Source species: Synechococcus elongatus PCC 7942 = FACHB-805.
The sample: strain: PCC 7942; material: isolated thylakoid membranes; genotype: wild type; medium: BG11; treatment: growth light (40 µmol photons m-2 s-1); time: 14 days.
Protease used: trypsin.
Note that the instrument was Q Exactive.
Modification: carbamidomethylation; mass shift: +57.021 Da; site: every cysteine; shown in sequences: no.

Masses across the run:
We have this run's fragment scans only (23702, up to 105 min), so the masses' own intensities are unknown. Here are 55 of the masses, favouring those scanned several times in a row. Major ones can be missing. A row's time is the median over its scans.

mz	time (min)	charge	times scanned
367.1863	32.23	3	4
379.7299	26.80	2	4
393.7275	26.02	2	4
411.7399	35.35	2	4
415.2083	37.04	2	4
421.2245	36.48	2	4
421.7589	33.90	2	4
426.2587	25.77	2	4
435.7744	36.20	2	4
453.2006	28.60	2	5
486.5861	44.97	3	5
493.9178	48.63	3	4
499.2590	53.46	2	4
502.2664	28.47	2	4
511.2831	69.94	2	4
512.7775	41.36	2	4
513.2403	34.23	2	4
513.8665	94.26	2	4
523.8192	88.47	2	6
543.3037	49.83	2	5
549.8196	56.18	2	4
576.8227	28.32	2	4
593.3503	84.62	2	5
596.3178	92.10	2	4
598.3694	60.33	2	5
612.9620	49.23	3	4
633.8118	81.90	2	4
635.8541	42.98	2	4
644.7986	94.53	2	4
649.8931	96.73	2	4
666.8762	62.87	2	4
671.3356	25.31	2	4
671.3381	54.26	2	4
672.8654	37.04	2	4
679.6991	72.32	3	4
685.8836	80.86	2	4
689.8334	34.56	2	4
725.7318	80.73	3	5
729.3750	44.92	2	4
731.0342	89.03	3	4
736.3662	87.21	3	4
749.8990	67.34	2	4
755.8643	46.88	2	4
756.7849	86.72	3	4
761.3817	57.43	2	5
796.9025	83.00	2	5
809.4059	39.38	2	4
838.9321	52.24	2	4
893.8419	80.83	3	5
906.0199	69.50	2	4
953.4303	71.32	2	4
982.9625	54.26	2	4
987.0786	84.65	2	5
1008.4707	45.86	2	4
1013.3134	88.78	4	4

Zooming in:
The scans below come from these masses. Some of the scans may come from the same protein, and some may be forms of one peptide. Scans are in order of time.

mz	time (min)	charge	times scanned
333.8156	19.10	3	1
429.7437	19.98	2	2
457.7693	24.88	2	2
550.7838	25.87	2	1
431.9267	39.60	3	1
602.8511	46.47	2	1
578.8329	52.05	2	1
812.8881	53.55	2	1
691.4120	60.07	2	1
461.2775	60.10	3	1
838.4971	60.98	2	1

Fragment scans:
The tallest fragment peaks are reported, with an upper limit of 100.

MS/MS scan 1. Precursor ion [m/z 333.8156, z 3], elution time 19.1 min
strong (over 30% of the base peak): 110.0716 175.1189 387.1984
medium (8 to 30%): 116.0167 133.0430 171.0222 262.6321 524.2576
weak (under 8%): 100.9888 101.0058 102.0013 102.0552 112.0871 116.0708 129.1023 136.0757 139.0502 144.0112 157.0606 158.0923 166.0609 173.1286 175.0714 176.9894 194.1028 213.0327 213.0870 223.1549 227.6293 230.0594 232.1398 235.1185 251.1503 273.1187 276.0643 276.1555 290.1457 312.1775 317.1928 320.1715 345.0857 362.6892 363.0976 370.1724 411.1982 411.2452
Candidates, best first:
- CDSLHPDR | 99%
Fragment assignments:
y1 +R	175.1189
y2 +D	290.1457
y3 +P	387.1984
y3(2+)	194.1028
y4 +H	524.2576
y4(2+)	262.6321
y6(2+) +SL	362.6892
b2 +CD	276.0643
b3 +S	363.0976
y1-NH3	158.0923
y2-NH3	273.1187
y3-NH3	370.1724
y7-H2O(2+)	411.1982
b3-H2O	345.0857
a1	133.0430
internal PD	213.0870
internal LH-CO	223.1549
internal HP	235.1185
internal LH	251.1503
immonium H	110.0716
immonium R-NH3	112.0871

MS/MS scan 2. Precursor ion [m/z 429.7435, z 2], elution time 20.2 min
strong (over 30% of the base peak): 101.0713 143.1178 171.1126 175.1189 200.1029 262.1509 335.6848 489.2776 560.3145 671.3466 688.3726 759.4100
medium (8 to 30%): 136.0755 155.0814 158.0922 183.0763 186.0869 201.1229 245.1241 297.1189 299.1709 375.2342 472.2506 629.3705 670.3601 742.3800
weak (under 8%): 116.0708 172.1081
Candidates, best first:
- VAQANLSR | 99%
Fragment assignments:
y1 +R	175.1189
y2 +S	262.1509
y3 +L	375.2342
y4 +N	489.2776
y5 +A	560.3145
y6 +Q	688.3726
y7 +A	759.4100
b2 +VA	171.1126
b3 +Q	299.1709
y1-NH3	158.0922
y2-NH3	245.1241
y4-NH3	472.2506
y6-H2O	670.3601
y6-NH3	671.3466
y6-H2O(2+)	335.6848
y7-NH3	742.3800
a2	143.1178
internal AQ-CO	172.1081
internal AN	186.0869
internal AQ	200.1029
internal LS	201.1229
immonium Q	101.0713

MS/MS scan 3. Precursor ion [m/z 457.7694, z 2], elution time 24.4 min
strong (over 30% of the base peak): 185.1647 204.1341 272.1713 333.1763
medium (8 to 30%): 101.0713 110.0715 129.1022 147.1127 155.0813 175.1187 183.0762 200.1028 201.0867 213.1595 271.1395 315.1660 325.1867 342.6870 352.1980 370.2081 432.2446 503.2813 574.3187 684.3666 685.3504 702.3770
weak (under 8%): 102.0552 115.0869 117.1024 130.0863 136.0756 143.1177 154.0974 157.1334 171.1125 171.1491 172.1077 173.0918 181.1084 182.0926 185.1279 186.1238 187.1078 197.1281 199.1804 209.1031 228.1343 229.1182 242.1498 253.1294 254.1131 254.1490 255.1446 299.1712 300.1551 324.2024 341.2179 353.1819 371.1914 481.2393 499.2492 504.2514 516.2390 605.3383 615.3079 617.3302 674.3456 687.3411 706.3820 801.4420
Candidates, best first:
- LVQAAVEGK | 99%
Fragment assignments:
y1 +K	147.1127
y2 +G	204.1341
y3 +E	333.1763
y4 +V	432.2446
y5 +A	503.2813
y6 +A	574.3187
y7 +Q	702.3770
y8 +V	801.4420
b2 +LV	213.1595
b3 +Q	341.2179
y1-H2O	129.1022
y1-NH3	130.0863
y2-H2O	186.1238
y2-NH3	187.1078
y3-H2O	315.1660
y7-H2O	684.3666
y7-NH3	685.3504
y7-H2O(2+)	342.6870
a2	185.1647
internal AV-CO	143.1177
internal AV	171.1125
internal QA-CO	172.1077
internal QA	200.1028
internal VQ	228.1343
internal VE	229.1182
internal AAV	242.1498
internal QAA	271.1395
internal VQA	299.1712
internal AVE	300.1551
internal VQAA	370.2081
internal AAVE	371.1914
immonium Q	101.0713
immonium E	102.0552

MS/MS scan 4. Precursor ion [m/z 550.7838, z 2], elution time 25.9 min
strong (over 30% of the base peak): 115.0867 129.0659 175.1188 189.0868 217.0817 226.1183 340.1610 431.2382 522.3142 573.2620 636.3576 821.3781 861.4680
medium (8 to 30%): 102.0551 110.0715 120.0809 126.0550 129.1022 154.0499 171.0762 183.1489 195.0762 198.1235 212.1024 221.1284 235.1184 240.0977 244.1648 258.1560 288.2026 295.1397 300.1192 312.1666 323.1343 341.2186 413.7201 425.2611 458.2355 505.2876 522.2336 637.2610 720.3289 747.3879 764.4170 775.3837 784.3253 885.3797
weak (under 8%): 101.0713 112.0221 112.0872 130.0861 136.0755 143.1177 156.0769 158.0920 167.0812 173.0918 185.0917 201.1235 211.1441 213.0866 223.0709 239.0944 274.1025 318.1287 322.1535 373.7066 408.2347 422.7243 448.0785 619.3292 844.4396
Candidates, best first:
- [Gln->pyro-Glu]-QQPQNPHLR | 99%
Fragment assignments:
y1 +R	175.1188
y2 +L	288.2026
y3 +H	425.2611
y4 +P	522.3142
y5 +N	636.3576
y6 +Q	764.4170
y7 +P	861.4680
y7(2+)	431.2382
b2 +[Gln->pyro-Glu]-QQ	240.0977
y1-NH3	158.0920
y3-NH3	408.2347
y4-NH3	505.2876
y5-NH3	619.3292
y6-NH3	747.3879
y7-NH3	844.4396
y7-NH3(2+)	422.7243
b2-NH3	223.0709
a2	212.1024
internal PQN	340.1610
immonium Q	101.0713
immonium H	110.0715
immonium R-NH3	112.0872
Probable second peptide in the scan: SETFDAEM[Oxidation]R/2 at m/z 551.23, with b2 217.0817, b3 318.1287, y2 322.1535, y4 522.2336, y5 637.2610, y6 784.3253, y7 885.3797

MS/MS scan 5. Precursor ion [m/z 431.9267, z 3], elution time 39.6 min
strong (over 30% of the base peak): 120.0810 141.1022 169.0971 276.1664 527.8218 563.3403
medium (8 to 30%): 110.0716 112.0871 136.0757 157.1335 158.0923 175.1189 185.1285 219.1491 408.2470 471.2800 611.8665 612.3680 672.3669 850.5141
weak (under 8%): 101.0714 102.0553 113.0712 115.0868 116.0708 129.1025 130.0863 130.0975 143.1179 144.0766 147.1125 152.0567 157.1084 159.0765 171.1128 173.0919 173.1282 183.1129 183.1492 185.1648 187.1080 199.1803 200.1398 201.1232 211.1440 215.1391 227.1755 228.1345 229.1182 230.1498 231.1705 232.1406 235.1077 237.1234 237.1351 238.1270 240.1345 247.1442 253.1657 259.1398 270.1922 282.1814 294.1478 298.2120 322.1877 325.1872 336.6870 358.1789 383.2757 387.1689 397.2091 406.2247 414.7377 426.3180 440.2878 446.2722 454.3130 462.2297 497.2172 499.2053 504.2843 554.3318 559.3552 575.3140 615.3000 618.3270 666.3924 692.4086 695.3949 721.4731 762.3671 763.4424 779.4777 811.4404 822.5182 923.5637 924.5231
Candidates, best first:
- APALIRPIGETR | 99%
Fragment assignments:
y1 +R	175.1189
y2 +T	276.1664
y4 +GE	462.2297
y5 +I	575.3140
y6 +P	672.3669
y6(2+)	336.6870
y7(2+) +R	414.7377
y8(2+) +I	471.2800
y9(2+) +L	527.8218
y10(2+) +A	563.3403
y11(2+) +P	611.8665
y11(3+)	408.2470
b2 +AP	169.0971
b3 +A	240.1345
y1-H2O	157.1084
y1-NH3	158.0923
y2-NH3	259.1398
y7-NH3	811.4404
y7-NH3(2+)	406.2247
y8-NH3	924.5231
y10-H2O(2+)	554.3318
a2	141.1022
internal IG-CO	143.1179
internal AL-CO	157.1335
internal IG	171.1128
internal PI-CO	183.1492
internal AL	185.1285
internal LI-CO	199.1803
internal PI	211.1440
internal LI	227.1755
internal IR	270.1922
internal PAL	282.1814
internal ALI	298.2120
internal LIR	383.2757
internal PIGE	397.2091
internal ALIR	454.3130
immonium E	102.0553
immonium R-NH3	112.0871
y11(2+)+i	612.3680

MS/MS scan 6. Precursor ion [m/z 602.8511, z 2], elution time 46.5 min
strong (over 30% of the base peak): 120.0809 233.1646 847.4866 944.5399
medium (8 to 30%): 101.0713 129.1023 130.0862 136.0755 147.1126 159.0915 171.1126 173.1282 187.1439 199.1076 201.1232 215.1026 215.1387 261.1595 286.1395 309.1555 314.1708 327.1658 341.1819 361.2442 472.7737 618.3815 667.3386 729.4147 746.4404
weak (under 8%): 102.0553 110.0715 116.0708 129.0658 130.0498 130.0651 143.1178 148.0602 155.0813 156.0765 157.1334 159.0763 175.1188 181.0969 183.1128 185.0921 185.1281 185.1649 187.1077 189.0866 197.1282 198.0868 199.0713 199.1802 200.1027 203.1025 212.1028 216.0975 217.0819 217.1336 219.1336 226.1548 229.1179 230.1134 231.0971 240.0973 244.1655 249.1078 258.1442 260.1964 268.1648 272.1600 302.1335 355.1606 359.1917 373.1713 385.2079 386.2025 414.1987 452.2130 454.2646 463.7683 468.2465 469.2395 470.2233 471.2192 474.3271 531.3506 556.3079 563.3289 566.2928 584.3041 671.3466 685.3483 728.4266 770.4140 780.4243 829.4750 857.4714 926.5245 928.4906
Candidates, best first:
- IFPTQSGLTIK | 99%
Fragment assignments:
y1 +K	147.1126
y2 +I	260.1964
y3 +T	361.2442
y4 +L	474.3271
y5 +G	531.3506
y6 +S	618.3815
y7 +Q	746.4404
y8 +T	847.4866
y9 +P	944.5399
y9(2+)	472.7737
b2 +IF	261.1595
y1-H2O	129.1023
y1-NH3	130.0862
y7-H2O	728.4266
y7-NH3	729.4147
y8-H2O	829.4750
y9-H2O	926.5245
y9-H2O(2+)	463.7683
a2	233.1646
internal GL-CO	143.1178
internal GL	171.1126
internal PT-H2O	181.0969
internal LT-CO	187.1439
internal LT-H2O	197.1282
internal QS-H2O	198.0868
internal PT	199.1076
internal TQ-H2O	212.1028
internal LT	215.1387
internal QS	216.0975
internal TQ	230.1134
internal SGL	258.1442
internal GLT	272.1600
internal PTQ-H2O	309.1555
internal PTQ	327.1658
internal SGLT	359.1917
internal QSGL	386.2025
internal PTQS	414.1987
internal PTQSG	471.2192
internal PTQSGL	584.3041
immonium Q	101.0713
immonium F	120.0809

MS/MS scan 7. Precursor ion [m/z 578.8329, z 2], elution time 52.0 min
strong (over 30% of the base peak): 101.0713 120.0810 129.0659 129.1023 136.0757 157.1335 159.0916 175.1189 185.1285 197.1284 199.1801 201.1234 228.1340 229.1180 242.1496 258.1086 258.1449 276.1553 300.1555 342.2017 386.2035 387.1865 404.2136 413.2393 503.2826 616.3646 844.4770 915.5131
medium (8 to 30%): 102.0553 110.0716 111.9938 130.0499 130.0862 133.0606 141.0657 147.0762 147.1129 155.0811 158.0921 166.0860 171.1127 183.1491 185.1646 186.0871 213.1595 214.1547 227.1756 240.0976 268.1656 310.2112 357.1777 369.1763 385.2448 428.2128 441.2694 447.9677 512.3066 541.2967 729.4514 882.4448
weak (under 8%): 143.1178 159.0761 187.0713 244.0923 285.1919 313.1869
Candidates, best first:
- GAIADLLVQEK | 99%
Fragment assignments:
y1 +K	147.1129
y2 +E	276.1553
y3 +Q	404.2136
y4 +V	503.2826
y5 +L	616.3646
y6 +L	729.4514
y7 +D	844.4770
y8 +A	915.5131
b2 +GA	129.0659
b3 +I	242.1496
b4 +A	313.1869
b5 +D	428.2128
b6 +L	541.2967
y1-H2O	129.1023
y1-NH3	130.0862
y2-H2O	258.1449
y3-H2O	386.2035
y3-NH3	387.1865
a2	101.0713
a3	214.1547
a4	285.1919
internal AI-CO	157.1335
internal AD-CO	159.0761
internal AI	185.1285
internal LV-CO	185.1646
internal AD	187.0713
internal LL-CO	199.1801
internal DL-CO	201.1234
internal LV	213.1595
internal LL	227.1756
internal VQ	228.1340
internal DL	229.1180
internal QE-H2O	240.0976
internal QE	258.1086
internal IAD	300.1555
internal DLL	342.2017
internal VQE	357.1777
internal IADL	413.2393
internal DLLV	441.2694
immonium E	102.0553

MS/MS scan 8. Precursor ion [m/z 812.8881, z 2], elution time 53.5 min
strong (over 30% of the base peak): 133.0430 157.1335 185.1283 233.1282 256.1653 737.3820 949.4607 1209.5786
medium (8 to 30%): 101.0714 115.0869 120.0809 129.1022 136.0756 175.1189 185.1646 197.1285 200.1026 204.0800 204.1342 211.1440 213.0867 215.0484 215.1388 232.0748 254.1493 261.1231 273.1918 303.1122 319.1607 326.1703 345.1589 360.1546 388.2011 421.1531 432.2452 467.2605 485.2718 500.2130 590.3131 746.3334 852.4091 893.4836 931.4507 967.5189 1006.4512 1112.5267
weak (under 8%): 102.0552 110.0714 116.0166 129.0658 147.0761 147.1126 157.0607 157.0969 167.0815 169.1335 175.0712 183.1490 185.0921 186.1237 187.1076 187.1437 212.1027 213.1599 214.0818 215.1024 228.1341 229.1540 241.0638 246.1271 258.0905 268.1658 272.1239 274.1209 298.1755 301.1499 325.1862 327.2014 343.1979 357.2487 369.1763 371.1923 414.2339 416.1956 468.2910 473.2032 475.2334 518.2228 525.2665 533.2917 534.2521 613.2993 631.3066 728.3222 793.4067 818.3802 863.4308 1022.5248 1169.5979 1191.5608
Candidates, best first:
- IAACPYPDFGTLDGK | 99%
Fragment assignments:
y1 +K	147.1126
y2 +G	204.1342
y3 +D	319.1607
y4 +L	432.2452
y5 +T	533.2917
y6 +G	590.3131
y7 +F	737.3820
y8 +D	852.4091
y9 +P	949.4607
y9(2+)	475.2334
y10 +Y	1112.5267
y11 +P	1209.5786
b2 +IA	185.1283
b3 +A	256.1653
b4 +C	416.1956
y1-H2O	129.1022
y2-H2O	186.1237
y2-NH3	187.1076
y3-H2O	301.1499
y4-H2O	414.2339
y9-H2O	931.4507
y11-H2O	1191.5608
a2	157.1335
a4	388.2011
internal PD-CO	185.0921
internal TL-CO	187.1437
internal TL-H2O	197.1285
internal AC-CO	204.0800
internal PD	213.0867
internal TL	215.1388
internal AC	232.0748
internal PY-CO	233.1282
internal CP	258.0905
internal PY	261.1231
internal AAC	303.1122
internal PDF	360.1546
internal CPY	421.1531
internal PYPD	473.2032
internal PDFGT	518.2228
internal PDFGTL	631.3066
immonium F	120.0809
immonium C(cam)	133.0430
immonium Y	136.0756

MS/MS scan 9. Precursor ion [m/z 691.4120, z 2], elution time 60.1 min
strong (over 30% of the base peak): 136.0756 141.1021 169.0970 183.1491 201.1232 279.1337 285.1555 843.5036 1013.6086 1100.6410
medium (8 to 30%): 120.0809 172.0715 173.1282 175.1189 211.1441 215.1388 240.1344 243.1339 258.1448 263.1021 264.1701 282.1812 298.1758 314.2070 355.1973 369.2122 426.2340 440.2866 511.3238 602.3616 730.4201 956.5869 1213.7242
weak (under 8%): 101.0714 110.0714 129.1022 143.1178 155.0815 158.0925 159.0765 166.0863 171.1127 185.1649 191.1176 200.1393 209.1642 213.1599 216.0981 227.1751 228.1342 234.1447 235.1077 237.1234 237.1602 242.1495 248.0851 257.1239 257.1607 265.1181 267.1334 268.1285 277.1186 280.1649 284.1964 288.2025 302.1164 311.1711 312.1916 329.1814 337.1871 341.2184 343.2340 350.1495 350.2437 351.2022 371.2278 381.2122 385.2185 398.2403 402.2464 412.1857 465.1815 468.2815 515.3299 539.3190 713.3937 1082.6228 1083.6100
Candidates, best first:
- APISGIIQSINLR | 99%
Fragment assignments:
y1 +R	175.1189
y2 +L	288.2025
y3 +N	402.2464
y4 +I	515.3299
y5 +S	602.3616
y6 +Q	730.4201
y7 +I	843.5036
y8 +I	956.5869
y9 +G	1013.6086
y10 +S	1100.6410
y11 +I	1213.7242
b2 +AP	169.0970
b3 +I	282.1812
b4 +S	369.2122
b5 +G	426.2340
b6 +I	539.3190
y1-NH3	158.0925
y3-NH3	385.2185
y6-NH3	713.3937
y10-H2O	1082.6228
y10-NH3	1083.6100
b3-H2O	264.1701
b4-H2O	351.2022
a2	141.1021
a4	341.2184
a5	398.2403
a6	511.3238
internal GI-CO	143.1178
internal GI	171.1127
internal IS-CO	173.1282
internal PI-CO	183.1491
internal IN-CO	200.1393
internal IS	201.1232
internal PI	211.1441
internal QS	216.0981
internal II	227.1751
internal IN	228.1342
internal ISG-H2O	240.1344
internal IQ	242.1495
internal ISG	258.1448
internal PIS-H2O	280.1649
internal GII	284.1964
internal PIS	298.1758
internal IQS-H2O	311.1711
internal IQS	329.1814
internal PISG	355.1973
internal ISGI	371.2278
internal PISGI	468.2815
immonium Q	101.0714

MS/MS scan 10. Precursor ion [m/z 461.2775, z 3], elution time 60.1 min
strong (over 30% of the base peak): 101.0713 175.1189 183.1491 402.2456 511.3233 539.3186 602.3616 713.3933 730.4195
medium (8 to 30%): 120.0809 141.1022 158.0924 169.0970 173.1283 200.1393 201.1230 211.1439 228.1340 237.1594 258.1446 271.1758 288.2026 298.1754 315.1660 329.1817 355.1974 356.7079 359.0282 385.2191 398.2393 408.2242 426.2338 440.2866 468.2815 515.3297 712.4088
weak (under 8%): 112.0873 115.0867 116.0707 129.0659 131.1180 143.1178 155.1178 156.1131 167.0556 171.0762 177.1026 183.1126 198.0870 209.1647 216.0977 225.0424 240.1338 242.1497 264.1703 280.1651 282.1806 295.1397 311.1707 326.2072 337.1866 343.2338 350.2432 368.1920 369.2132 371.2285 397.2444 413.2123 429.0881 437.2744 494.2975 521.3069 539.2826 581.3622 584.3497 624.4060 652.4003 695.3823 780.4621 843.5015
Same neutral mass as scan 9, in a different charge state and at about the same time. Recurring here: scan 9's b6, y1, y2, y3, y4, y5, y6 and y7.
Candidates, best first:
- APISGIIQSINLR | 99%
Fragment assignments:
y1 +R	175.1189
y2 +L	288.2026
y3 +N	402.2456
y4 +I	515.3297
y5 +S	602.3616
y6 +Q	730.4195
y7 +I	843.5015
b2 +AP	169.0970
b3 +I	282.1806
b4 +S	369.2132
b5 +G	426.2338
b6 +I	539.3186
b7 +I	652.4003
b8 +Q	780.4621
y1-NH3	158.0924
y2-NH3	271.1758
y3-NH3	385.2191
y5-H2O	584.3497
y6-H2O	712.4088
y6-NH3	713.3933
y6-H2O(2+)	356.7079
b3-H2O	264.1703
b5-H2O	408.2242
b6-H2O	521.3069
a2	141.1022
a5	398.2393
a6	511.3233
a7	624.4060
internal IS-CO	173.1283
internal IS-H2O	183.1126
internal PI-CO	183.1491
internal QS-H2O	198.0870
internal IN-CO	200.1393
internal IS	201.1230
internal PI	211.1439
internal QS	216.0977
internal IN	228.1340
internal ISG-H2O	240.1338
internal IQ	242.1497
internal ISG	258.1446
internal PIS-H2O	280.1651
internal PIS	298.1754
internal IQS-H2O	311.1707
internal SIN	315.1660
internal IQS	329.1817
internal PISG	355.1974
internal ISGI	371.2285
internal PISGI	468.2815
internal PISGII	581.3622
immonium Q	101.0713
immonium R-NH3	112.0873

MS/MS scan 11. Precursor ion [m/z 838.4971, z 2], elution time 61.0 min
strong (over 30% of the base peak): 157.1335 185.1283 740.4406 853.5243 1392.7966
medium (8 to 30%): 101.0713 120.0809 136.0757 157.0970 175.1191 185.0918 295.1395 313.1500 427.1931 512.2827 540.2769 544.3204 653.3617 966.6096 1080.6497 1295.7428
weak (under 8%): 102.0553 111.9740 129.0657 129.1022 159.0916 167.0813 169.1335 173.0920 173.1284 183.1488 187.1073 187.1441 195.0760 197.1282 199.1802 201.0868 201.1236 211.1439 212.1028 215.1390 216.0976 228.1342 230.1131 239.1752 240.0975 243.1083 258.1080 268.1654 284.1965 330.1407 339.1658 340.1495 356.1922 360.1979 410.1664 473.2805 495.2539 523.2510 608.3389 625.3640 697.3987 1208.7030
Candidates, best first:
- ALVPSQNILPVALGQR | 99%
Fragment assignments:
y1 +R	175.1191
y3 +GQ	360.1979
y4 +L	473.2805
y5 +A	544.3204
y7 +PV	740.4406
y8 +L	853.5243
y9 +I	966.6096
y10 +N	1080.6497
y11 +Q	1208.7030
y12 +S	1295.7428
y13 +P	1392.7966
b2 +AL	185.1283
b3 +V	284.1965
a2	157.1335
internal PS-CO	157.0970
internal PS-H2O	167.0813
internal VP-CO	169.1335
internal LP-CO	183.1488
internal PS	185.0918
internal VP	197.1282
internal LP	211.1439
internal SQ	216.0976
internal NI	228.1342
internal QN	243.1083
internal PVA	268.1654
internal PSQ-H2O	295.1395
internal PSQ	313.1500
internal SQN	330.1407
internal QNI	356.1922
internal PSQN	427.1931
internal PSQNI	540.2769
internal PSQNIL	653.3617
immonium Q	101.0713

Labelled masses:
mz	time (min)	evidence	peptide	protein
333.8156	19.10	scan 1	CDSLHPDR	AprE-like beta-barrel domain-containing protein (Q31P57)
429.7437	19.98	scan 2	VAQANLSR	AprE-like beta-barrel domain-containing protein (Q31P57)
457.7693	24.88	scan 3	LVQAAVEGK	AprE-like beta-barrel domain-containing protein (Q31P57)
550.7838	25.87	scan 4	[Gln->pyro-Glu]-QQPQNPHLR	AprE-like beta-barrel domain-containing protein (Q31P57)
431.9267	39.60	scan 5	APALIRPIGETR	AprE-like beta-barrel domain-containing protein (Q31P57)
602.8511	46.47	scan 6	IFPTQSGLTIK	AprE-like beta-barrel domain-containing protein (Q31P57)
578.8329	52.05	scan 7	GAIADLLVQEK	AprE-like beta-barrel domain-containing protein (Q31P57)
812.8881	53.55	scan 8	IAACPYPDFGTLDGK	AprE-like beta-barrel domain-containing protein (Q31P57)
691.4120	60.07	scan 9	APISGIIQSINLR	AprE-like beta-barrel domain-containing protein (Q31P57)
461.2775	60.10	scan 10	APISGIIQSINLR	AprE-like beta-barrel domain-containing protein (Q31P57)
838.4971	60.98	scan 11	ALVPSQNILPVALGQR	AprE-like beta-barrel domain-containing protein (Q31P57)

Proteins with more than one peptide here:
- Scans 1, 2, 3, 4, 5, 6, 7, 8, 9, 10 and 11: 10 peptides of AprE-like beta-barrel domain-containing protein (Synpcc7942_1132, Q31P57). These scans cover residues 36-44, 87-94, 215-235, 335-345, 351-358, 416-428, 443-469 and 474-488 of its 567 residues.